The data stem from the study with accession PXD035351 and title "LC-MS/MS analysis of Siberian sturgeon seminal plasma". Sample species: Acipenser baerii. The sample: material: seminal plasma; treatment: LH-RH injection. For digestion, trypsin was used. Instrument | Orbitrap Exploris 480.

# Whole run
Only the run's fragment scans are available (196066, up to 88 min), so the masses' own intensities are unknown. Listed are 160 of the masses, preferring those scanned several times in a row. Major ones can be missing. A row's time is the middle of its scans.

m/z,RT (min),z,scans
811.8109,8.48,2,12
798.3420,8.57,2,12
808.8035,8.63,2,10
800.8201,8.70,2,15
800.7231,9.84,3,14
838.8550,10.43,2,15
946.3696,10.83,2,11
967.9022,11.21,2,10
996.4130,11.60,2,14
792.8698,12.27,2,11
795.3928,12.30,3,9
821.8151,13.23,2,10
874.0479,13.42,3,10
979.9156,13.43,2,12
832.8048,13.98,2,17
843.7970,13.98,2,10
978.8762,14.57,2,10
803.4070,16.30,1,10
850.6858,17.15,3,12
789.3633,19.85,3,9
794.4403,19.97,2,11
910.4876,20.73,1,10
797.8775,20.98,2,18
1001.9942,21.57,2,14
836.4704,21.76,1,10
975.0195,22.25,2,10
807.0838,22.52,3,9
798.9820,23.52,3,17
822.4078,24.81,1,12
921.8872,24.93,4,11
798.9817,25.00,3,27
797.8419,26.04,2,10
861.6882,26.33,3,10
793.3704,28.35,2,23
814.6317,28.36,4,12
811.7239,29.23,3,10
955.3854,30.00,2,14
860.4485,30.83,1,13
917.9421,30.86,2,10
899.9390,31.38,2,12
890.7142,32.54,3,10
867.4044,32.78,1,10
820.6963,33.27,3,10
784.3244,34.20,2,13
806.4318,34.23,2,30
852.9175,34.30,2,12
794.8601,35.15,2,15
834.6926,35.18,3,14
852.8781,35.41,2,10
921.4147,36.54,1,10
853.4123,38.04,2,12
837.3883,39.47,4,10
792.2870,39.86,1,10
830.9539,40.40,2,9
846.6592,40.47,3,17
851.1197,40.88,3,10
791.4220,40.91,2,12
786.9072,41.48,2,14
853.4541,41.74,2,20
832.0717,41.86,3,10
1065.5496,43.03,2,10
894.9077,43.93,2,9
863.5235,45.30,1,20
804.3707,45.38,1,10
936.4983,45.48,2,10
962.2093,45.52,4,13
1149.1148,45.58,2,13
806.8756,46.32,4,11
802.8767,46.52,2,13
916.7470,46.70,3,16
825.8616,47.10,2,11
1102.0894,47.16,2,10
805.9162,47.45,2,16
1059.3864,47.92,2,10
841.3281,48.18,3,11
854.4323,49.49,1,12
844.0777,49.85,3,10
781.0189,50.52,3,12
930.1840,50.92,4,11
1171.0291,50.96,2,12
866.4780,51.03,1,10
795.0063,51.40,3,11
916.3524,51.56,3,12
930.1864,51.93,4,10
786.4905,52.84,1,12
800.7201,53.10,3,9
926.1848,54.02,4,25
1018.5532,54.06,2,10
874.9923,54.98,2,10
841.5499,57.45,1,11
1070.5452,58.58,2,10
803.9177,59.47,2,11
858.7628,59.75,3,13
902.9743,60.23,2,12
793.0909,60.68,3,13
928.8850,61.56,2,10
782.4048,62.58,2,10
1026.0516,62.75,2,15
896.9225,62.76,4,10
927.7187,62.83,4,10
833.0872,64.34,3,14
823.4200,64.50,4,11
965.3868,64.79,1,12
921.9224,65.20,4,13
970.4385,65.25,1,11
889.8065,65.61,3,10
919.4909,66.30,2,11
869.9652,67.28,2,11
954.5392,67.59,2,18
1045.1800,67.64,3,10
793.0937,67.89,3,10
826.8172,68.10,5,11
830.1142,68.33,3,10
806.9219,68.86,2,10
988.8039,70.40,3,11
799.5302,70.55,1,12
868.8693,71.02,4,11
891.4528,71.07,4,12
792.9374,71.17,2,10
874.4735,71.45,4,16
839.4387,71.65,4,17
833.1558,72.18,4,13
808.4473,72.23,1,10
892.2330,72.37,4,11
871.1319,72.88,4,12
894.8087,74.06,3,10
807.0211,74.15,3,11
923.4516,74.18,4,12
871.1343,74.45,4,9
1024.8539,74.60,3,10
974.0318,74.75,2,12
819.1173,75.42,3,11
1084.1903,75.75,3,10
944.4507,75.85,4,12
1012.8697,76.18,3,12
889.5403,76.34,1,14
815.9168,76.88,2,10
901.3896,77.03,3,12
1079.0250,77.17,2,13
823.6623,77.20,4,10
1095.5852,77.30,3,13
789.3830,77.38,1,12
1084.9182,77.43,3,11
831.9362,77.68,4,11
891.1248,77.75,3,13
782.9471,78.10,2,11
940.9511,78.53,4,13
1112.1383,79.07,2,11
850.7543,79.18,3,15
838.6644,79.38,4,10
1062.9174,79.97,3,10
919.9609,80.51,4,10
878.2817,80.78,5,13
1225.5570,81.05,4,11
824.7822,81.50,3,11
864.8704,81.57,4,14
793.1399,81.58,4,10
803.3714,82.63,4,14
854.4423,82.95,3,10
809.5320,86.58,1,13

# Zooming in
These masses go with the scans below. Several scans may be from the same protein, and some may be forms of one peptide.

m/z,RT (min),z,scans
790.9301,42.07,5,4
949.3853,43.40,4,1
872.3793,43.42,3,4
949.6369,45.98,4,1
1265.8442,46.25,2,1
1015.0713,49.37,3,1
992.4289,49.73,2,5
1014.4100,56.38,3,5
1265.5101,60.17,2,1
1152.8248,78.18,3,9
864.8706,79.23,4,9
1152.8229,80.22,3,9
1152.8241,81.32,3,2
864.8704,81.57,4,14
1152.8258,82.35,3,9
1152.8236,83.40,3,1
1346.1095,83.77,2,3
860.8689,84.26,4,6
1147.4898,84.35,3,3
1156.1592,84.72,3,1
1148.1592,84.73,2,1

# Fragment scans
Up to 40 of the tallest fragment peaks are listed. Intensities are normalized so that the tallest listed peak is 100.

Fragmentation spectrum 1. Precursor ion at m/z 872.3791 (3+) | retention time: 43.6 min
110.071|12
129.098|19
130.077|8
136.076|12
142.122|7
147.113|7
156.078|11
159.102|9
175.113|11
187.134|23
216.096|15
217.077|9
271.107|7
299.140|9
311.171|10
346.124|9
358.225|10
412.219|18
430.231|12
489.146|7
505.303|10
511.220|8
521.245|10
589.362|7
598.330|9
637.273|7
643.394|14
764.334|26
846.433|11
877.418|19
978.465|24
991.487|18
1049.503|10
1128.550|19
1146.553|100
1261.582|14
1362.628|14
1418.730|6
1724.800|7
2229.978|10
Assigned peaks: 156.078 y1, 271.107 y2, 521.245 y4, 764.334 y6, 877.418 y7, 978.465 y8, 1049.503 y9, 1146.553 y10, 1261.582 y11, 1362.628 y12, 430.231 b4, 1128.550 y10-H2O, 311.171 b3-H2O, 412.219 b4-H2O, 346.124 internal DET, 110.071 immonium H
Peptide: LTNTIDETC(mmts)SETDPATINEHIDH
Assignment confidence: 0.99
From: Serum albumin 2 (EOD39_11471, A0A662YVA5, Acipenser ruthenus)

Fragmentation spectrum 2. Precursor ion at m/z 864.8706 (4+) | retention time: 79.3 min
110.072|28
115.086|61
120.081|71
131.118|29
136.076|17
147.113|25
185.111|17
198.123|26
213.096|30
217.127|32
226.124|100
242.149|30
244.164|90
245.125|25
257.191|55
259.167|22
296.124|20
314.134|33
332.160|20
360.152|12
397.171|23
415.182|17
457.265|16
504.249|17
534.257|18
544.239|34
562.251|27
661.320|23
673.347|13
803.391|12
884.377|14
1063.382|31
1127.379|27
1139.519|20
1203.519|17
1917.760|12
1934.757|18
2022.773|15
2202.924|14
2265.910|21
Assigned peaks: 147.113 y1, 244.164 y2, 504.249 y4, 1127.379 y9, 242.149 b2, 803.391 b7, 1063.382 y9-CH4SO, 296.124 internal PDT-H2O, 314.134 internal PDT, 332.160 internal PFS, 415.182 internal PDTT, 544.239 internal PFSPD, 562.251 internal PDTTF, 661.320 internal PDTTFV, 110.072 immonium H, 120.081 immonium F
Peptide: IQPDTTFVPQPFSPDM(ox)FHLDPDM(ox)C(mmts)DMEPK
Assignment confidence: 0.25
From: Serum albumin 2 (EOD39_11471, A0A662YVA5, Acipenser ruthenus), if the peptide is right

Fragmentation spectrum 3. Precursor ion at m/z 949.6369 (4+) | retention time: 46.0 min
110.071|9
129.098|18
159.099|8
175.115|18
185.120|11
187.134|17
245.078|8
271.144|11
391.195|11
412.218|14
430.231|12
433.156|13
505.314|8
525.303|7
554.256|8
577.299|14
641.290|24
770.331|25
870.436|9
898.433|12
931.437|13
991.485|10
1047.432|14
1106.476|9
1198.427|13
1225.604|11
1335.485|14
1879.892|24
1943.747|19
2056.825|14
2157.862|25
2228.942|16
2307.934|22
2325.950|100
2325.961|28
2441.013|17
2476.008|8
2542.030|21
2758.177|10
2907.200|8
Assigned peaks: 391.195 y3, 554.256 y4, 641.290 y5, 770.331 y6, 898.433 y7, 1047.432 y8, 430.231 b4, 412.218 b4-H2O, 525.303 b5-H2O, 870.436 b8-H2O, 433.156 internal SETD, 110.071 immonium H
Peptide: LTNTIDETC(mmts)SETDPATINEHIDHC(mmts)C(mmts)KESYSER picked at isotope +3
Assignment confidence: 0.45
Alternatives: LTNTIDETC(mmts)SETDPATIN(deam)EHIDHC(mmts)C(mmts)KESYSER picked at isotope +2, 0.15
From: Serum albumin 2 (EOD39_11471, A0A662YVA5, Acipenser ruthenus), if the peptide is right

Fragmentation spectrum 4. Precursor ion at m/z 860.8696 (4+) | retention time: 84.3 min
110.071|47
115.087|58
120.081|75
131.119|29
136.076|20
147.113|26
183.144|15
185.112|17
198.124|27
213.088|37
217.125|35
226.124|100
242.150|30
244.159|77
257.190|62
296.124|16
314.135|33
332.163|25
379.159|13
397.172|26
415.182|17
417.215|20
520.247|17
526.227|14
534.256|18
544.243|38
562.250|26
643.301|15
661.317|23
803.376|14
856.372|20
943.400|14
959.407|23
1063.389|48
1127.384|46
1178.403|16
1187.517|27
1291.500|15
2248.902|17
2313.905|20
Assigned peaks: 147.113 y1, 520.247 y4, 1127.384 y9, 2313.905 y19, 242.150 b2, 1063.389 y9-CH4SO, 1291.500 y11-CH4SO, 856.372 p-H2O++++, 296.124 internal PDT-H2O, 314.135 internal PDT, 332.163 internal PFS, 415.182 internal PDTT, 544.243 internal PFSPD, 562.250 internal PDTTF, 661.317 internal PDTTFV, 110.071 immonium H, 120.081 immonium F
Peptide: IQPDTTFVPQPFSPDMFHLDPDMC(mmts)DM(ox)EPK
Assignment confidence: 0.50
Alternatives: IQPDTTFVPQPFSPDMFHLDPDM(ox)C(mmts)DMEPK, 0.05
From: Serum albumin 2 (EOD39_11471, A0A662YVA5, Acipenser ruthenus), if the peptide is right

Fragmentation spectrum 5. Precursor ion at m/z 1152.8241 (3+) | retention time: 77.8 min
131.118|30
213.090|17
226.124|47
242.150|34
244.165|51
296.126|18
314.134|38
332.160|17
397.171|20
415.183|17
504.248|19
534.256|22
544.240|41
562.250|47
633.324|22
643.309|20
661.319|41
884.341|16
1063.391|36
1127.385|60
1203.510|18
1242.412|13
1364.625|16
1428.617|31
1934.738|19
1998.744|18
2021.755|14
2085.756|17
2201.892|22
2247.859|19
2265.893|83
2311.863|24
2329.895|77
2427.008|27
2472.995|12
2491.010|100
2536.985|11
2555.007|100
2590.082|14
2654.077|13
Assigned peaks: 244.165 y2, 504.248 y4, 1127.385 y9, 1242.412 y10, 1998.744 y16, 2085.756 y17, 2329.895 y19, 2555.007 y21, 2654.077 y22, 242.150 b2, 1063.391 y9-CH4SO, 1934.738 y16-CH4SO, 2265.893 y19-CH4SO, 2311.863 y19-H2O, 2491.010 y21-CH4SO, 2536.985 y21-H2O, 2590.082 y22-CH4SO, 296.126 internal PDT-H2O, 314.134 internal PDT, 332.160 internal PFS, 415.183 internal PDTT, 544.240 internal PFSPD, 562.250 internal PDTTF, 661.319 internal PDTTFV
Peptide: IQPDTTFVPQPFSPDM(ox)FHLDPDM(ox)C(mmts)DMEPK
Assignment confidence: 0.35
From: Serum albumin 2 (EOD39_11471, A0A662YVA5, Acipenser ruthenus), if the peptide is right

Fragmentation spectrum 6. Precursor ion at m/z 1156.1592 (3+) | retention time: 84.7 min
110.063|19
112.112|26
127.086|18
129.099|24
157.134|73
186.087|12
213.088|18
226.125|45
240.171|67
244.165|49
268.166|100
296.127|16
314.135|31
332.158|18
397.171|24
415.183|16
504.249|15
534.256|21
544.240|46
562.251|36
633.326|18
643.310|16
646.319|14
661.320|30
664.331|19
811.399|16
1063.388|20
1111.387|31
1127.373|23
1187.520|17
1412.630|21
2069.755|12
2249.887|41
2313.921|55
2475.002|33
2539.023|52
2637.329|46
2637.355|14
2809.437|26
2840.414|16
Assigned peaks: 244.165 y2, 504.249 y4, 1111.387 y9, 2069.755 y17, 2313.921 y19, 2539.023 y21, 268.166 b2, 2249.887 y19-CH4SO, 2475.002 y21-CH4SO, 664.331 b6-H2O, 811.399 b7-H2O, 112.112 a1, 240.171 a2, 296.127 internal PDT-H2O, 314.135 internal PDT, 332.158 internal PFS, 415.183 internal PDTT, 544.240 internal PFSPD, 562.251 internal PDTTF, 661.320 internal PDTTFV
Peptide: (+26)-IQPDTTFVPQPFSPDM(ox)FHLDPDMC(mmts)DMEPK
Assignment confidence: 0.20
Alternatives: (+26)-IQPDTTFVPQPFSPDMFHLDPDM(ox)C(mmts)DMEPK, 0.15
From: Serum albumin 2 (EOD39_11471, A0A662YVA5, Acipenser ruthenus), if the peptide is right

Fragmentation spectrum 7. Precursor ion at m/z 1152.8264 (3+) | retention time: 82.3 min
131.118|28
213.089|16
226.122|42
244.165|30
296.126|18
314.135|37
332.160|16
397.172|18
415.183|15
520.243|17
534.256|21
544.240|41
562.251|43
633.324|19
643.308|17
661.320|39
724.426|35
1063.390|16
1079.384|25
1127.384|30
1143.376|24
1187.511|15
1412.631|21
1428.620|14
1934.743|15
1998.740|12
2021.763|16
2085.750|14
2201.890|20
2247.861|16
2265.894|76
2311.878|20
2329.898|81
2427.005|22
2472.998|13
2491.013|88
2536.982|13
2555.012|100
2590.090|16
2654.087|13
Assigned peaks: 244.165 y2, 520.243 y4, 1127.384 y9, 1998.740 y16, 2085.750 y17, 2329.898 y19, 2555.012 y21, 2654.087 y22, 1063.390 y9-CH4SO, 1934.743 y16-CH4SO, 2021.763 y17-CH4SO, 2265.894 y19-CH4SO, 2311.878 y19-H2O, 2491.013 y21-CH4SO, 2536.982 y21-H2O, 2590.090 y22-CH4SO, 296.126 internal PDT-H2O, 314.135 internal PDT, 332.160 internal PFS, 415.183 internal PDTT, 544.240 internal PFSPD, 562.251 internal PDTTF, 661.320 internal PDTTFV
Peptide: IQPDTTFVPQPFSPDM(ox)FHLDPDMC(mmts)DM(ox)EPK
Assignment confidence: 0.20
Alternatives: IQPDTTFVPQPFSPDMFHLDPDM(ox)C(mmts)DM(ox)EPK, 0.15
From: Serum albumin 2 (EOD39_11471, A0A662YVA5, Acipenser ruthenus), if the peptide is right

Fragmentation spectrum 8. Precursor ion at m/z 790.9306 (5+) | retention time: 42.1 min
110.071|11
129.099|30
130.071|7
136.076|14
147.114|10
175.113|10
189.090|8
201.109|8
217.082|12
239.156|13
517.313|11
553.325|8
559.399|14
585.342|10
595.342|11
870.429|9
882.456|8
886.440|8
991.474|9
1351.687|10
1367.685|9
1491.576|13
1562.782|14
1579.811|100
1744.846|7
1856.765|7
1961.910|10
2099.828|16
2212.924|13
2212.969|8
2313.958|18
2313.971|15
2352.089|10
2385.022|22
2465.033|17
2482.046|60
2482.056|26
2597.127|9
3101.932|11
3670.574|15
Assigned peaks: 1491.576 y11, 1856.765 y14, 2099.828 y16, 2212.924 y17, 2313.958 y18, 2385.022 y19, 2482.056 y20, 2597.127 b23, 2465.033 y20-NH3, 870.429 b8-H2O, 110.071 immonium H, 136.076 immonium Y
Peptide: LTNTIDETC(mmts)SETDPATINEHIDHC(triox)C(mmts)KESYSERR
Assignment confidence: 0.35
From: Serum albumin 2 (EOD39_11471, A0A662YVA5, Acipenser ruthenus), if the peptide is right

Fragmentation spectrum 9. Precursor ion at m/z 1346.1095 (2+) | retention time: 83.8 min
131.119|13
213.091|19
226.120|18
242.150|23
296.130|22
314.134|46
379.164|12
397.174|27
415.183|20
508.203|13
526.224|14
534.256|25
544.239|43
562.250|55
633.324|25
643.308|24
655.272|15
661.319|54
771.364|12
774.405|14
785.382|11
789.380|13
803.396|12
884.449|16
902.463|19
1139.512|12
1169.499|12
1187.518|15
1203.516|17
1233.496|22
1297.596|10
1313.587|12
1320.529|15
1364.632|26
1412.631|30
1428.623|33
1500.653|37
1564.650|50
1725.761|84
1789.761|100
Assigned peaks: 1233.496 y10, 1320.529 y11, 1564.650 y13, 1789.761 y15, 242.150 b2, 803.396 b7, 902.463 b8, 1169.499 y10-CH4SO, 1500.653 y13-CH4SO, 1725.761 y15-CH4SO, 785.382 b7-H2O, 884.449 b8-H2O, 314.134 internal PDT, 415.183 internal PDTT, 544.239 internal PFSPD, 562.250 internal PDTTF, 661.319 internal PDTTFV
Peptide: IQPDTTFVPQPFSPDM(ox)FHLDPDM
Assignment confidence: 0.80
From: Serum albumin 2 (EOD39_11471, A0A662YVA5, Acipenser ruthenus), if the peptide is right

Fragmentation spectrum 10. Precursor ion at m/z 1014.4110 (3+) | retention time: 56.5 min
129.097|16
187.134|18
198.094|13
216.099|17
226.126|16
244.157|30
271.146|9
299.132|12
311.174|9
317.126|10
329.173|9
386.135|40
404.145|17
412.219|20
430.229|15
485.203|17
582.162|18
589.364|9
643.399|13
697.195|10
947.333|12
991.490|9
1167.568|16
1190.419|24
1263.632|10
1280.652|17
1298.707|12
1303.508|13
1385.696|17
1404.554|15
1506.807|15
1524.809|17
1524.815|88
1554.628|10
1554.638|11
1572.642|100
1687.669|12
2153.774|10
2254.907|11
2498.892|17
Relative to scan 1, this peptide measures about 426.10 Da heavier. The peaks in common include scan 1's b4. Shifted by that mass: that scan's y1 to 582.162 (y4 here), y2 to 697.195 (y5 here), y4 to 947.333 (y7 here), y6 to 1190.419 (y9 here), y7 to 1303.508 (y10 here).
Assigned peaks: 582.162 y4, 697.195 y5, 947.333 y7, 1190.419 y9, 1303.508 y10, 1404.554 y11, 1572.642 y13, 1687.669 y14, 2153.774 y18, 2498.892 y21, 430.229 b4, 1554.628 y13-H2O, 311.174 b3-H2O, 412.219 b4-H2O
Peptide: LTNTIDETC(mmts)SETDPATINEHIDHC(mmts)C(mmts)K
Assignment confidence: 0.90
From: Serum albumin 2 (EOD39_11471, A0A662YVA5, Acipenser ruthenus)

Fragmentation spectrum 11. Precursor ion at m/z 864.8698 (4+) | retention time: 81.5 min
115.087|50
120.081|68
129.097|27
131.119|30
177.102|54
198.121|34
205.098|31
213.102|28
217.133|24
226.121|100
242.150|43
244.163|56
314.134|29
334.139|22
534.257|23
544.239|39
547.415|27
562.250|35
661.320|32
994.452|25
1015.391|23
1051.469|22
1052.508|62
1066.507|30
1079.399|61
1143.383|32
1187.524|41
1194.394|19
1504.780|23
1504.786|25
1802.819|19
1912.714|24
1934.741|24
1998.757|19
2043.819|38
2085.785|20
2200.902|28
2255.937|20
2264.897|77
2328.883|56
Assigned peaks: no assignments
Peptide: not identified

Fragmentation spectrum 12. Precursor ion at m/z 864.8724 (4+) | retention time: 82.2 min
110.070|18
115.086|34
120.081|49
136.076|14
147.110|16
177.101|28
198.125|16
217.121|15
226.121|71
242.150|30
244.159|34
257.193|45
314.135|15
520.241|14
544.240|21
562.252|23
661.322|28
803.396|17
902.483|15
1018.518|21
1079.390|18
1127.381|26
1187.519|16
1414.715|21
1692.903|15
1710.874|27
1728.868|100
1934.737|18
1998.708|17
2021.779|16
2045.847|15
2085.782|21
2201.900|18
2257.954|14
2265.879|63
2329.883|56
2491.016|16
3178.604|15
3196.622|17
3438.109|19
Assigned peaks: 147.110 y1, 520.241 y4, 1127.381 y9, 1998.708 y16, 2085.782 y17, 2329.883 y19, 242.150 b2, 803.396 b7, 1934.737 y16-CH4SO, 2265.879 y19-CH4SO, 314.135 internal PDT, 544.240 internal PFSPD, 562.252 internal PDTTF, 110.070 immonium H, 120.081 immonium F
Peptide: IQPDTTFVPQPFSPDM(ox)FHLDPDMC(mmts)DM(ox)EPK
Assignment confidence: 0.30
From: Serum albumin 2 (EOD39_11471, A0A662YVA5, Acipenser ruthenus), if the peptide is right

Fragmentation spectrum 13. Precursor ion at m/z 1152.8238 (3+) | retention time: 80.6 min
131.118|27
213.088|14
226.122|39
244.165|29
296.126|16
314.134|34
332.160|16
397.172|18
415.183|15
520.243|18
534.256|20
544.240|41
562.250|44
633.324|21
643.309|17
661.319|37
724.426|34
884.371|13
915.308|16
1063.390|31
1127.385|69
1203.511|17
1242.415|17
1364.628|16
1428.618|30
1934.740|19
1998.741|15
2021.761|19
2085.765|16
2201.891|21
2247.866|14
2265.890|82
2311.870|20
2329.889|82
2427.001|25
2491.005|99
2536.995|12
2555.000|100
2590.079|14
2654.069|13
Assigned peaks: 244.165 y2, 520.243 y4, 915.308 y7, 1127.385 y9, 1242.415 y10, 1998.741 y16, 2085.765 y17, 2329.889 y19, 2555.000 y21, 2654.069 y22, 1063.390 y9-CH4SO, 1934.740 y16-CH4SO, 2021.761 y17-CH4SO, 2265.890 y19-CH4SO, 2311.870 y19-H2O, 2491.005 y21-CH4SO, 2536.995 y21-H2O, 2590.079 y22-CH4SO, 296.126 internal PDT-H2O, 314.134 internal PDT, 332.160 internal PFS, 415.183 internal PDTT, 544.240 internal PFSPD, 562.250 internal PDTTF, 661.319 internal PDTTFV
Peptide: IQPDTTFVPQPFSPDM(ox)FHLDPDMC(mmts)DM(ox)EPK
Assignment confidence: 0.35
From: Serum albumin 2 (EOD39_11471, A0A662YVA5, Acipenser ruthenus), if the peptide is right

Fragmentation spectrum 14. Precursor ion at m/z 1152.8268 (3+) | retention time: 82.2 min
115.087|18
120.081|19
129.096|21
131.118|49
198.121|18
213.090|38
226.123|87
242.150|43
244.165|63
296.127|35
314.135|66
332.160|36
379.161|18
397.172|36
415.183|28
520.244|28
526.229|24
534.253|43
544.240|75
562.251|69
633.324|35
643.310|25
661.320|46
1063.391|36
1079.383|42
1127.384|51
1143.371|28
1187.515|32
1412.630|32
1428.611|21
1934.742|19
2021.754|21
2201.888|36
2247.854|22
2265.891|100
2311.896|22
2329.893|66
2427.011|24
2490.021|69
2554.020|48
Assigned peaks: 244.165 y2, 1143.371 y9, 2329.893 y19, 242.150 b2, 2311.896 y19-H2O, 120.081 immonium F
Peptide: IQPDTTFVPQPFSPDMFHLDPDMC(mmts)DM(diox)EPK
Assignment confidence: 0.20
Alternatives: IQPDTTFVPQPFSPDMFHLDPDM(diox)C(mmts)DMEPK, 0.15
From: Serum albumin 2 (EOD39_11471, A0A662YVA5, Acipenser ruthenus), if the peptide is right

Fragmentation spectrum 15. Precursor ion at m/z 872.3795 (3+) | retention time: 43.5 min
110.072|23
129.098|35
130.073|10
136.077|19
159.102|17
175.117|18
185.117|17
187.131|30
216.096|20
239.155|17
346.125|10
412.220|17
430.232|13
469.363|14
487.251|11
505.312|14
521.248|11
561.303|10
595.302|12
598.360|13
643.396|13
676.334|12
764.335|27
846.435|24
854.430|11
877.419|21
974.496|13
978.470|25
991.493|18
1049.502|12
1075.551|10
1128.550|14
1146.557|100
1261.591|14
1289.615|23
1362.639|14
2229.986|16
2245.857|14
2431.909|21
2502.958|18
The same precursor as scan 1 and at about the same time. The peaks in common include that scan's y4, y6, y7, y8, y9, y10, y11 and y12.
Assigned peaks: 521.248 y4, 764.335 y6, 877.419 y7, 978.470 y8, 1049.502 y9, 1146.557 y10, 1261.591 y11, 1362.639 y12, 430.232 b4, 1128.550 y10-H2O, 412.220 b4-H2O, 346.125 internal DET, 110.072 immonium H
Peptide: LTNTIDETC(mmts)SETDPATINEHIDH
Assignment confidence: 0.90
From: Serum albumin 2 (EOD39_11471, A0A662YVA5, Acipenser ruthenus)

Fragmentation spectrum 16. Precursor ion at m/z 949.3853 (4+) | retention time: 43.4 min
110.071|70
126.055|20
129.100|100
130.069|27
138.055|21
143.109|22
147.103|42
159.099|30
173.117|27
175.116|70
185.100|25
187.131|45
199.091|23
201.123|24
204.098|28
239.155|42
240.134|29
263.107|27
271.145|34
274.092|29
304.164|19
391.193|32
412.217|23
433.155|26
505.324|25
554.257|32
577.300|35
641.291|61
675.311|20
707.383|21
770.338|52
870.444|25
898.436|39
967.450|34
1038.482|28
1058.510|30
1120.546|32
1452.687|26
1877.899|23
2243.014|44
Assigned peaks: 175.116 y1, 304.164 y2, 391.193 y3, 554.257 y4, 641.291 y5, 770.338 y6, 898.436 y7, 412.217 b4-H2O, 433.155 internal SETD, 110.071 immonium H
Peptide: LTNTIDETC(mmts)SETDPATINEHIDHC(mmts)C(mmts)KESYSER picked at isotope +2
Assignment confidence: 0.35
Alternatives: LTNTIDETC(mmts)SETDPATIN(deam)EHIDHC(mmts)C(mmts)KESYSER picked at isotope +1, 0.20
From: Serum albumin 2 (EOD39_11471, A0A662YVA5, Acipenser ruthenus), if the peptide is right

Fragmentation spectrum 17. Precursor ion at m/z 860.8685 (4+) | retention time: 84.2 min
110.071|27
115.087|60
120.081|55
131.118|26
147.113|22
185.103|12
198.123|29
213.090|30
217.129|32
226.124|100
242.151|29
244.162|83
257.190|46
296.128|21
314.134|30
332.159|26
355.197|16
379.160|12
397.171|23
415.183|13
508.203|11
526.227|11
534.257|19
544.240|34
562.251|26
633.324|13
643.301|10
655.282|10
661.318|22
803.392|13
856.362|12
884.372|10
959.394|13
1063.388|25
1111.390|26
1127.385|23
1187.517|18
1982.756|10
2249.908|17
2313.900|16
Assigned peaks: 147.113 y1, 244.162 y2, 1127.385 y9, 1982.756 y16, 2313.900 y19, 242.151 b2, 803.392 b7, 355.197 y3-H2O, 1063.388 y9-CH4SO, 2249.908 y19-CH4SO, 856.362 p-H2O++++, 314.134 internal PDT, 332.159 internal PFS, 415.183 internal PDTT, 544.240 internal PFSPD, 562.251 internal PDTTF, 661.318 internal PDTTFV, 110.071 immonium H, 120.081 immonium F
Peptide: IQPDTTFVPQPFSPDMFHLDPDM(ox)C(mmts)DMEPK
Assignment confidence: 0.40
Alternatives: IQPDTTFVPQPFSPDM(ox)FHLDPDMC(mmts)DMEPK, 0.25; IQPDTTFVPQPFSPDMFHLDPDMC(mmts)DM(ox)EPK, 0.20
From: Serum albumin 2 (EOD39_11471, A0A662YVA5, Acipenser ruthenus)

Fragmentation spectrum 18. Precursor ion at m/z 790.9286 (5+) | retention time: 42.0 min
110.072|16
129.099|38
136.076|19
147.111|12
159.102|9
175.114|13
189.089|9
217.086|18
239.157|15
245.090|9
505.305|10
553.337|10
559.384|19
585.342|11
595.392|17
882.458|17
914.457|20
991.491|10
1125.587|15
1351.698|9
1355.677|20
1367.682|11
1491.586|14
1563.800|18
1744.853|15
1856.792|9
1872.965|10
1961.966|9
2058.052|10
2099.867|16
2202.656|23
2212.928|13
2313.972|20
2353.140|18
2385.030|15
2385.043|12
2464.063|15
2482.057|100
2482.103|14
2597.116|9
Assigned peaks: 1491.586 y11, 1856.792 y14, 2099.867 y16, 2212.928 y17, 2313.972 y18, 2385.030 y19, 2482.057 y20, 2597.116 b23, 2464.063 y20-H2O, 110.072 immonium H, 136.076 immonium Y
Peptide: LTNTIDETC(mmts)SETDPATINEHIDHC(triox)C(mmts)KESYSERR
Assignment confidence: 0.35
From: Serum albumin 2 (EOD39_11471, A0A662YVA5, Acipenser ruthenus), if the peptide is right

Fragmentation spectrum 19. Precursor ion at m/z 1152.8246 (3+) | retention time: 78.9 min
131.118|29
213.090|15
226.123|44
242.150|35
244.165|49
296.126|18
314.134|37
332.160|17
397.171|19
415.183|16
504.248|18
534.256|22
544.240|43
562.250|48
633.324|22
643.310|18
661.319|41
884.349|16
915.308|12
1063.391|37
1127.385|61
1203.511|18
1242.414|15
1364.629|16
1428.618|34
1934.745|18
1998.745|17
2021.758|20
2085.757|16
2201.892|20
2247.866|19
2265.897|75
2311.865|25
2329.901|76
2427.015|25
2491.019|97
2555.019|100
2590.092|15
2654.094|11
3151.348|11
Assigned peaks: 244.165 y2, 504.248 y4, 915.308 y7, 1127.385 y9, 1242.414 y10, 1998.745 y16, 2085.757 y17, 2329.901 y19, 2555.019 y21, 2654.094 y22, 242.150 b2, 1063.391 y9-CH4SO, 1934.745 y16-CH4SO, 2265.897 y19-CH4SO, 2311.865 y19-H2O, 2491.019 y21-CH4SO, 296.126 internal PDT-H2O, 314.134 internal PDT, 332.160 internal PFS, 415.183 internal PDTT, 544.240 internal PFSPD, 562.250 internal PDTTF, 661.319 internal PDTTFV
Peptide: IQPDTTFVPQPFSPDM(ox)FHLDPDM(ox)C(mmts)DMEPK
Assignment confidence: 0.35
From: Serum albumin 2 (EOD39_11471, A0A662YVA5, Acipenser ruthenus), if the peptide is right

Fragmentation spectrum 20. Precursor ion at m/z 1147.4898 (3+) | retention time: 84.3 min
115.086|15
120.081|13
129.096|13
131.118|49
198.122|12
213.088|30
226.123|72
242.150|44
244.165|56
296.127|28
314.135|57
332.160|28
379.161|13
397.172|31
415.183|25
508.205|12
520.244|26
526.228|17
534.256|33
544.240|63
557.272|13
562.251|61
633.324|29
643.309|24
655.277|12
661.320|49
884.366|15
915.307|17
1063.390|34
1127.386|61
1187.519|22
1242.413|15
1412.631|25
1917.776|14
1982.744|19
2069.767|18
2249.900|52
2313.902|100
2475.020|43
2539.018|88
Assigned peaks: 244.165 y2, 520.244 y4, 915.307 y7, 1127.386 y9, 1242.413 y10, 1982.744 y16, 2069.767 y17, 2313.902 y19, 2539.018 y21, 242.150 b2, 1063.390 y9-CH4SO, 2249.900 y19-CH4SO, 2475.020 y21-CH4SO, 314.135 internal PDT, 332.160 internal PFS, 415.183 internal PDTT, 544.240 internal PFSPD, 557.272 internal PQPFS, 562.251 internal PDTTF, 661.320 internal PDTTFV, 120.081 immonium F
Peptide: IQPDTTFVPQPFSPDMFHLDPDMC(mmts)DM(ox)EPK
Assignment confidence: 0.90
From: Serum albumin 2 (EOD39_11471, A0A662YVA5, Acipenser ruthenus)

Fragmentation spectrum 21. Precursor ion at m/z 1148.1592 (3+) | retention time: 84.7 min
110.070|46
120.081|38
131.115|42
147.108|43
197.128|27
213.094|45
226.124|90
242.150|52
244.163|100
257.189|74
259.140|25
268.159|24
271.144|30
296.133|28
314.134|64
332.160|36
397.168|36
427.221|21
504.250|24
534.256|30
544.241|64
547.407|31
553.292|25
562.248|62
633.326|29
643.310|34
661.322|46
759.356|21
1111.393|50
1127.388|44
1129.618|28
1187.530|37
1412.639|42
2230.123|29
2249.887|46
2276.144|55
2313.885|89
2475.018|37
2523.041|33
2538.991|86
Assigned peaks: 244.163 y2, 504.250 y4, 1127.388 y9, 2313.885 y19, 2538.991 y21, 242.150 b2, 2249.887 y19-CH4SO, 2475.018 y21-CH4SO, 314.134 internal PDT, 332.160 internal PFS, 544.241 internal PFSPD, 562.248 internal PDTTF, 661.322 internal PDTTFV, 110.070 immonium H, 120.081 immonium F
Peptide: IQPDTTFVPQPFSPDMFHLDPDM(ox)C(mmts)DMEPK picked at isotope +2
Assignment confidence: 0.25
Alternatives: IQPDTTFVPQPFSPDM(ox)FHLDPDMC(mmts)DMEPK picked at isotope +2, 0.25
From: Serum albumin 2 (EOD39_11471, A0A662YVA5, Acipenser ruthenus), if the peptide is right

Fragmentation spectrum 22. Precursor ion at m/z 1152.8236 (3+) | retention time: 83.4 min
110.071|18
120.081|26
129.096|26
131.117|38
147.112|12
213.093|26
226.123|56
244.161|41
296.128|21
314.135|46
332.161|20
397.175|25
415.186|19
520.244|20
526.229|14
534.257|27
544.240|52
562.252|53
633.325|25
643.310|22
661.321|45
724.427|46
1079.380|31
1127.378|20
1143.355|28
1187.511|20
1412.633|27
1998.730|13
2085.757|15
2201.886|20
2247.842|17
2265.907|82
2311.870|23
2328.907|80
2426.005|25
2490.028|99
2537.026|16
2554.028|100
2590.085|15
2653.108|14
Assigned peaks: 147.112 y1, 244.161 y2, 520.244 y4, 1127.378 y9, 1998.730 y16, 2085.757 y17, 2311.870 y19-H2O, 110.071 immonium H, 120.081 immonium F
Peptide: IQPDTTFVPQPFSPDM(ox)FHLDPDMC(mmts)DM(ox)EPK
Assignment confidence: 0.25
Alternatives: IQPDTTFVPQPFSPDMFHLDPDM(ox)C(mmts)DM(ox)EPK, 0.05
From: Serum albumin 2 (EOD39_11471, A0A662YVA5, Acipenser ruthenus), if the peptide is right

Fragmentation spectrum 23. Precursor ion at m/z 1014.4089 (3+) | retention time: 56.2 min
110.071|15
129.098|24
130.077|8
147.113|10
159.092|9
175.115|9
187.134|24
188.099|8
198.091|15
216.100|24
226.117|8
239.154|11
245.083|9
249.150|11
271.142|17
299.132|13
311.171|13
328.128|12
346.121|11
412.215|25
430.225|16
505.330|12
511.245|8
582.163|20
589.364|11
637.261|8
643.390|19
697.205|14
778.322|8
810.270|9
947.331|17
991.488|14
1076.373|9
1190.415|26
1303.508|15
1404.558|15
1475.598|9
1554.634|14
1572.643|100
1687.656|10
Same precursor as scan 10 and at about the same time. Shared peaks include scan 10's y4, y5, y7, y9, y10, y11, y13 and y14.
Assigned peaks: 147.113 y1, 582.163 y4, 697.205 y5, 810.270 y6, 947.331 y7, 1076.373 y8, 1190.415 y9, 1303.508 y10, 1404.558 y11, 1475.598 y12, 1572.643 y13, 1687.656 y14, 430.225 b4, 1554.634 y13-H2O, 778.322 y13-NH3++, 311.171 b3-H2O, 412.215 b4-H2O, 346.121 internal DET, 110.071 immonium H
Peptide: LTNTIDETC(mmts)SETDPATINEHIDHC(mmts)C(mmts)K
Assignment confidence: 0.99
From: Serum albumin 2 (EOD39_11471, A0A662YVA5, Acipenser ruthenus)

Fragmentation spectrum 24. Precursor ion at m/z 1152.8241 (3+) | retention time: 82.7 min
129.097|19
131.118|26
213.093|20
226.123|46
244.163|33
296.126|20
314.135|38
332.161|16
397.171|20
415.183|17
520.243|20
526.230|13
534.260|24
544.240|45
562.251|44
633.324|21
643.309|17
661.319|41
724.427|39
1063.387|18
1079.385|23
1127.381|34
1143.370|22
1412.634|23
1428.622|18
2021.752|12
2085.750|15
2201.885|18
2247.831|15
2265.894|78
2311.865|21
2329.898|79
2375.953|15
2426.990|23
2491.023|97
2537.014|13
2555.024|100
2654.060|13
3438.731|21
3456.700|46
Assigned peaks: 244.163 y2, 520.243 y4, 1127.381 y9, 2085.750 y17, 2329.898 y19, 2555.024 y21, 2654.060 y22, 1063.387 y9-CH4SO, 2021.752 y17-CH4SO, 2265.894 y19-CH4SO, 2311.865 y19-H2O, 2537.014 y21-H2O, 314.135 internal PDT, 332.161 internal PFS, 415.183 internal PDTT, 544.240 internal PFSPD, 562.251 internal PDTTF, 661.319 internal PDTTFV
Peptide: IQPDTTFVPQPFSPDM(ox)FHLDPDMC(mmts)DM(ox)EPK
Assignment confidence: 0.20
Alternatives: IQPDTTFVPQPFSPDMFHLDPDM(ox)C(mmts)DM(ox)EPK, 0.15
From: Serum albumin 2 (EOD39_11471, A0A662YVA5, Acipenser ruthenus), if the peptide is right

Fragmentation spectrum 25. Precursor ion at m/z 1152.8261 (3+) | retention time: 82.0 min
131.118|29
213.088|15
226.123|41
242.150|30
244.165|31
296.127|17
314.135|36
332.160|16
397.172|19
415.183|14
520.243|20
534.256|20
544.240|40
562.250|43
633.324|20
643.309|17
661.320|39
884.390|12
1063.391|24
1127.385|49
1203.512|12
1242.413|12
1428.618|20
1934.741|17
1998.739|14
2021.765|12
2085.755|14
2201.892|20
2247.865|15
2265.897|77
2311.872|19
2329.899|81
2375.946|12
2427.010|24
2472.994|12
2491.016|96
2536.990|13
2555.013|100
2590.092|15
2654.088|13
Assigned peaks: 244.165 y2, 520.243 y4, 1127.385 y9, 1242.413 y10, 1998.739 y16, 2085.755 y17, 2329.899 y19, 2555.013 y21, 2654.088 y22, 242.150 b2, 1063.391 y9-CH4SO, 1934.741 y16-CH4SO, 2021.765 y17-CH4SO, 2265.897 y19-CH4SO, 2311.872 y19-H2O, 2491.016 y21-CH4SO, 2536.990 y21-H2O, 314.135 internal PDT, 332.160 internal PFS, 415.183 internal PDTT, 544.240 internal PFSPD, 562.250 internal PDTTF, 661.320 internal PDTTFV
Peptide: IQPDTTFVPQPFSPDM(ox)FHLDPDMC(mmts)DM(ox)EPK
Assignment confidence: 0.35
From: Serum albumin 2 (EOD39_11471, A0A662YVA5, Acipenser ruthenus), if the peptide is right

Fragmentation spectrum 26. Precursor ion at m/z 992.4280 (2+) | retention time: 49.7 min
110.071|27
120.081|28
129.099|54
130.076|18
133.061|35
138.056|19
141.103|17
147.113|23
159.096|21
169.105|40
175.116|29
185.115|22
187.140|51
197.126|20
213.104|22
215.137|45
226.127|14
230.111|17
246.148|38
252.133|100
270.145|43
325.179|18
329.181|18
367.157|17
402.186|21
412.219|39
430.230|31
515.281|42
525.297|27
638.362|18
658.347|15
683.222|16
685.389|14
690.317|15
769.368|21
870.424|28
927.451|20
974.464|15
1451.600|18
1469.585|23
Compared with scan 1, the neutral mass is about 631.27 Da lighter. Shared peaks include scan 1's b4. Moved by the same mass: that scan's y6 to 133.061 (y1 here), y7 to 246.148 (y2 here), y10 to 515.281 (y5 here).
Assigned peaks: 133.061 y1, 246.148 y2, 515.281 y5, 215.137 b2, 329.181 b3, 430.230 b4, 658.347 b6, 1469.585 b13, 197.126 b2-H2O, 412.219 b4-H2O, 525.297 b5-H2O, 769.368 b7-H2O, 870.424 b8-H2O, 252.133 internal PAT-H2O, 270.145 internal PAT
Peptide: LTNTIDETC(mmts)SETDPATIN
Assignment confidence: 0.90
From: Serum albumin 2 (EOD39_11471, A0A662YVA5, Acipenser ruthenus)

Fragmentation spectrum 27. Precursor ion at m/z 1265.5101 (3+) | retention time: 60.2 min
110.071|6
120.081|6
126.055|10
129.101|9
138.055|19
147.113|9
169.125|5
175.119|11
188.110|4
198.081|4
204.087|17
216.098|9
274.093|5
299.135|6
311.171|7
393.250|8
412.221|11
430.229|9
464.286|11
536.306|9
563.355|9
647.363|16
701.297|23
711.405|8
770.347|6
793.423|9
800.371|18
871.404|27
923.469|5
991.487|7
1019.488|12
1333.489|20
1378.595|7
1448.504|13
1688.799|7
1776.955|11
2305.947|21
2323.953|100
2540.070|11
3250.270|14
Assigned peaks: 175.119 y1, 1333.489 y10, 1448.504 y11, 2323.953 y19, 430.229 b4, 2305.947 y19-H2O, 311.171 b3-H2O, 412.221 b4-H2O, 871.404 b8-NH3, 216.098 internal TN, 110.071 immonium H
Peptide: LTNTIDETC(mmts)SETDPATINEHIDHC(mmts)C(mmts)KESYSER picked at isotope +2
Assignment confidence: 0.60
From: Serum albumin 2 (EOD39_11471, A0A662YVA5, Acipenser ruthenus), if the peptide is right

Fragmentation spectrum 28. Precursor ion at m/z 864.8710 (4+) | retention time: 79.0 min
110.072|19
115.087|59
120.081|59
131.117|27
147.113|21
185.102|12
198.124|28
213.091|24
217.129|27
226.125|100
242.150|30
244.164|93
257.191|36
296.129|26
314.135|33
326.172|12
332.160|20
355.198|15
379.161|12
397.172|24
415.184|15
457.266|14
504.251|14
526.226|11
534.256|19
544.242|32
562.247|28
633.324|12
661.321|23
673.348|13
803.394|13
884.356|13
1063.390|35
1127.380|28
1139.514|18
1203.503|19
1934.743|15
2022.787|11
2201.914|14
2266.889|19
Assigned peaks: 147.113 y1, 244.164 y2, 504.251 y4, 1127.380 y9, 242.150 b2, 803.394 b7, 355.198 y3-H2O, 1063.390 y9-CH4SO, 1934.743 y16-CH4SO, 314.135 internal PDT, 326.172 internal LDP, 332.160 internal PFS, 415.184 internal PDTT, 544.242 internal PFSPD, 562.247 internal PDTTF, 661.321 internal PDTTFV, 110.072 immonium H, 120.081 immonium F
Peptide: IQPDTTFVPQPFSPDM(ox)FHLDPDM(ox)C(mmts)DMEPK
Assignment confidence: 0.25
From: Serum albumin 2 (EOD39_11471, A0A662YVA5, Acipenser ruthenus), if the peptide is right

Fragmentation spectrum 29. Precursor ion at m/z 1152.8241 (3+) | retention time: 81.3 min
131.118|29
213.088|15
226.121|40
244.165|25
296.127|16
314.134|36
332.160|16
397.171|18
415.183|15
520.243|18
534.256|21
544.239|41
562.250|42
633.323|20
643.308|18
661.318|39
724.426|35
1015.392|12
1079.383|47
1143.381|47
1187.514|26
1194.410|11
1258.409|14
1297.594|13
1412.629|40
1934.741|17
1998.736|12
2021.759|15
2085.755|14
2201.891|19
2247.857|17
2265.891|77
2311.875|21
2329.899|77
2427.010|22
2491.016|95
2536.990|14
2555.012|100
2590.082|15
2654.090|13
Assigned peaks: 244.165 y2, 520.243 y4, 1143.381 y9, 1258.409 y10, 1998.736 y16, 2085.755 y17, 2329.899 y19, 2555.012 y21, 2654.090 y22, 1079.383 y9-CH4SO, 1194.410 y10-CH4SO, 1934.741 y16-CH4SO, 2265.891 y19-CH4SO, 2311.875 y19-H2O, 2491.016 y21-CH4SO, 2536.990 y21-H2O, 2590.082 y22-CH4SO, 314.134 internal PDT, 332.160 internal PFS, 415.183 internal PDTT, 544.239 internal PFSPD, 562.250 internal PDTTF, 661.318 internal PDTTFV
Peptide: IQPDTTFVPQPFSPDMFHLDPDM(ox)C(mmts)DM(ox)EPK
Assignment confidence: 0.35
From: Serum albumin 2 (EOD39_11471, A0A662YVA5, Acipenser ruthenus), if the peptide is right

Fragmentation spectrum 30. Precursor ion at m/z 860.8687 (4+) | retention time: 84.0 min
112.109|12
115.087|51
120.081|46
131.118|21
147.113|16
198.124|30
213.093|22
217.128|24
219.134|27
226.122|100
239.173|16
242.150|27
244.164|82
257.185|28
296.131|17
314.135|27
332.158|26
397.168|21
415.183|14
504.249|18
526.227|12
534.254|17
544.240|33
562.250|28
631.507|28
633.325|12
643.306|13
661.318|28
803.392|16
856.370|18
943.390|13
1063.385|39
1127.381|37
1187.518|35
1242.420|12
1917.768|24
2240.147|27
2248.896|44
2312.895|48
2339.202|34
The same neutral mass as scan 20, at another charge and at about the same time. A modification may sit on another residue here, which would move the fragments between the two sites. The peaks in common include scan 20's b2, y2, y9 and y10.
Assigned peaks: 147.113 y1, 244.164 y2, 504.249 y4, 1127.381 y9, 1242.420 y10, 242.150 b2, 803.392 b7, 1063.385 y9-CH4SO, 856.370 p-H2O++++, 314.135 internal PDT, 332.158 internal PFS, 415.183 internal PDTT, 544.240 internal PFSPD, 562.250 internal PDTTF, 661.318 internal PDTTFV, 120.081 immonium F
Peptide: IQPDTTFVPQPFSPDMFHLDPDM(ox)C(mmts)DMEPK
Assignment confidence: 0.80
From: Serum albumin 2 (EOD39_11471, A0A662YVA5, Acipenser ruthenus), if the peptide is right

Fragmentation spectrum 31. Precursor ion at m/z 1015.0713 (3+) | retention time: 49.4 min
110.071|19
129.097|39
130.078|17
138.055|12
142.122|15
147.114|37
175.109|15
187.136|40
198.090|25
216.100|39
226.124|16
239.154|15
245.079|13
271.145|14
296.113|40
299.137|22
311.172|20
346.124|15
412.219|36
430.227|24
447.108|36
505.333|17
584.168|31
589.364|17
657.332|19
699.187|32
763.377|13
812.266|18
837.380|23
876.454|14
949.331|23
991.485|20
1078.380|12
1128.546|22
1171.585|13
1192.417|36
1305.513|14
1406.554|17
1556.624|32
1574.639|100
Compared with scan 10, the neutral mass is about 1.98 Da heavier. Shared peaks include that scan's b4. Shifted by that mass: that scan's y5 to 699.187, y7 to 949.331, y9 to 1192.417, y10 to 1305.513, y11 to 1406.554.
Assigned peaks: 147.114 y1, 296.113 y2, 447.108 y3, 584.168 y4, 699.187 y5, 812.266 y6, 949.331 y7, 1078.380 y8, 1192.417 y9, 1305.513 y10, 1406.554 y11, 1574.639 y13, 430.227 b4, 1556.624 y13-H2O, 311.172 b3-H2O, 412.219 b4-H2O, 216.100 internal TN, 245.079 internal DE, 346.124 internal DET, 110.071 immonium H
Peptide: LTNTIDETC(mmts)SETDPATINEHIDHC(triox)C(mmts)K
Assignment confidence: 0.90
From: Serum albumin 2 (EOD39_11471, A0A662YVA5, Acipenser ruthenus)

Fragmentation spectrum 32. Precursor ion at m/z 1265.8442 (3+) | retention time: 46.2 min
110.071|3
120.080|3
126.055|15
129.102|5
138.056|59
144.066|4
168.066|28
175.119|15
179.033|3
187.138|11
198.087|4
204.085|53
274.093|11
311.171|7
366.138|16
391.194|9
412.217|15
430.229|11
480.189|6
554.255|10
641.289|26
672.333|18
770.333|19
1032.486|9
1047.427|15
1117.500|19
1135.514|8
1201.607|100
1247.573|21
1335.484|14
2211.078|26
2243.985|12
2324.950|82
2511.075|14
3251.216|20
Assigned peaks: 175.119 y1, 391.194 y3, 554.255 y4, 641.289 y5, 770.333 y6, 1047.427 y8, 2324.950 y19, 3251.216 y27, 430.229 b4, 311.171 b3-H2O, 412.217 b4-H2O, 110.071 immonium H
Peptide: LTNTIDETC(mmts)SETDPATIN(deam)EHIDHC(mmts)C(mmts)KESYSER picked at isotope +2
Assignment confidence: 0.90
From: Serum albumin 2 (EOD39_11471, A0A662YVA5, Acipenser ruthenus)

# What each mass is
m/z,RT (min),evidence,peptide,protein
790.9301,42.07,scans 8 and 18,LTNTIDETC(mmts)SETDPATINEHIDHC(triox)C(mmts)KESYSERR (only a guess),"Serum albumin 2 (A0A662YVA5), if the peptide is right"
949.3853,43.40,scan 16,LTNTIDETC(mmts)SETDPATINEHIDHC(mmts)C(mmts)KESYSER picked at isotope +2 (only a guess),"Serum albumin 2 (A0A662YVA5), if the peptide is right"
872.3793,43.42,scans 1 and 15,LTNTIDETC(mmts)SETDPATINEHIDH,Serum albumin 2 (A0A662YVA5)
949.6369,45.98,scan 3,LTNTIDETC(mmts)SETDPATINEHIDHC(mmts)C(mmts)KESYSER picked at isotope +3 (only a guess),"Serum albumin 2 (A0A662YVA5), if the peptide is right"
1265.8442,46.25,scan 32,LTNTIDETC(mmts)SETDPATIN(deam)EHIDHC(mmts)C(mmts)KESYSER picked at isotope +2,Serum albumin 2 (A0A662YVA5)
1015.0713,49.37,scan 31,LTNTIDETC(mmts)SETDPATINEHIDHC(triox)C(mmts)K,Serum albumin 2 (A0A662YVA5)
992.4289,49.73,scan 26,LTNTIDETC(mmts)SETDPATIN,Serum albumin 2 (A0A662YVA5)
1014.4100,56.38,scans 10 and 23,LTNTIDETC(mmts)SETDPATINEHIDHC(mmts)C(mmts)K,Serum albumin 2 (A0A662YVA5)
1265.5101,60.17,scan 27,LTNTIDETC(mmts)SETDPATINEHIDHC(mmts)C(mmts)KESYSER picked at isotope +2 (uncertain),"Serum albumin 2 (A0A662YVA5), if the peptide is right"
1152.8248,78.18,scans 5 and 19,IQPDTTFVPQPFSPDM(ox)FHLDPDM(ox)C(mmts)DMEPK (only a guess),"Serum albumin 2 (A0A662YVA5), if the peptide is right"
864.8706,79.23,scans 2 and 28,IQPDTTFVPQPFSPDM(ox)FHLDPDM(ox)C(mmts)DMEPK (only a guess),"Serum albumin 2 (A0A662YVA5), if the peptide is right"
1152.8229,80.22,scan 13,IQPDTTFVPQPFSPDM(ox)FHLDPDMC(mmts)DM(ox)EPK (only a guess),"Serum albumin 2 (A0A662YVA5), if the peptide is right"
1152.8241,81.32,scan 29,IQPDTTFVPQPFSPDMFHLDPDM(ox)C(mmts)DM(ox)EPK (only a guess),"Serum albumin 2 (A0A662YVA5), if the peptide is right"
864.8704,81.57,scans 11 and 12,IQPDTTFVPQPFSPDM(ox)FHLDPDMC(mmts)DM(ox)EPK (only a guess),"Serum albumin 2 (A0A662YVA5), if the peptide is right"
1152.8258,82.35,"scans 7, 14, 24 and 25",IQPDTTFVPQPFSPDM(ox)FHLDPDMC(mmts)DM(ox)EPK (only a guess),"Serum albumin 2 (A0A662YVA5), if the peptide is right"
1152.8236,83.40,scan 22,IQPDTTFVPQPFSPDM(ox)FHLDPDMC(mmts)DM(ox)EPK (only a guess),"Serum albumin 2 (A0A662YVA5), if the peptide is right"
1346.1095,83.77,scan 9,IQPDTTFVPQPFSPDM(ox)FHLDPDM (uncertain),"Serum albumin 2 (A0A662YVA5), if the peptide is right"
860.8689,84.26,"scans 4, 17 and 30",IQPDTTFVPQPFSPDMFHLDPDM(ox)C(mmts)DMEPK (uncertain),"Serum albumin 2 (A0A662YVA5), if the peptide is right"
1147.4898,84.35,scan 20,IQPDTTFVPQPFSPDMFHLDPDMC(mmts)DM(ox)EPK,Serum albumin 2 (A0A662YVA5)
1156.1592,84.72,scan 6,(+26)-IQPDTTFVPQPFSPDM(ox)FHLDPDMC(mmts)DMEPK (only a guess),"Serum albumin 2 (A0A662YVA5), if the peptide is right"
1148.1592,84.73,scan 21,IQPDTTFVPQPFSPDMFHLDPDM(ox)C(mmts)DMEPK picked at isotope +2 (only a guess),"Serum albumin 2 (A0A662YVA5), if the peptide is right"

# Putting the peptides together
- Scans 1, 10, 15, 17, 20, 23, 26, 31 and 32: 5 peptides of Serum albumin 2 (EOD39_11471, A0A662YVA5, Acipenser ruthenus). These scans cover residues 517-548 and 555-583 of its 690 residues. Scans 2, 3, 4, 5, 6, 7, 8, 9, 12, 13, 14, 16, 18, 19, 21, 22, 24, 25, 27, 28, 29 and 30 may belong here too.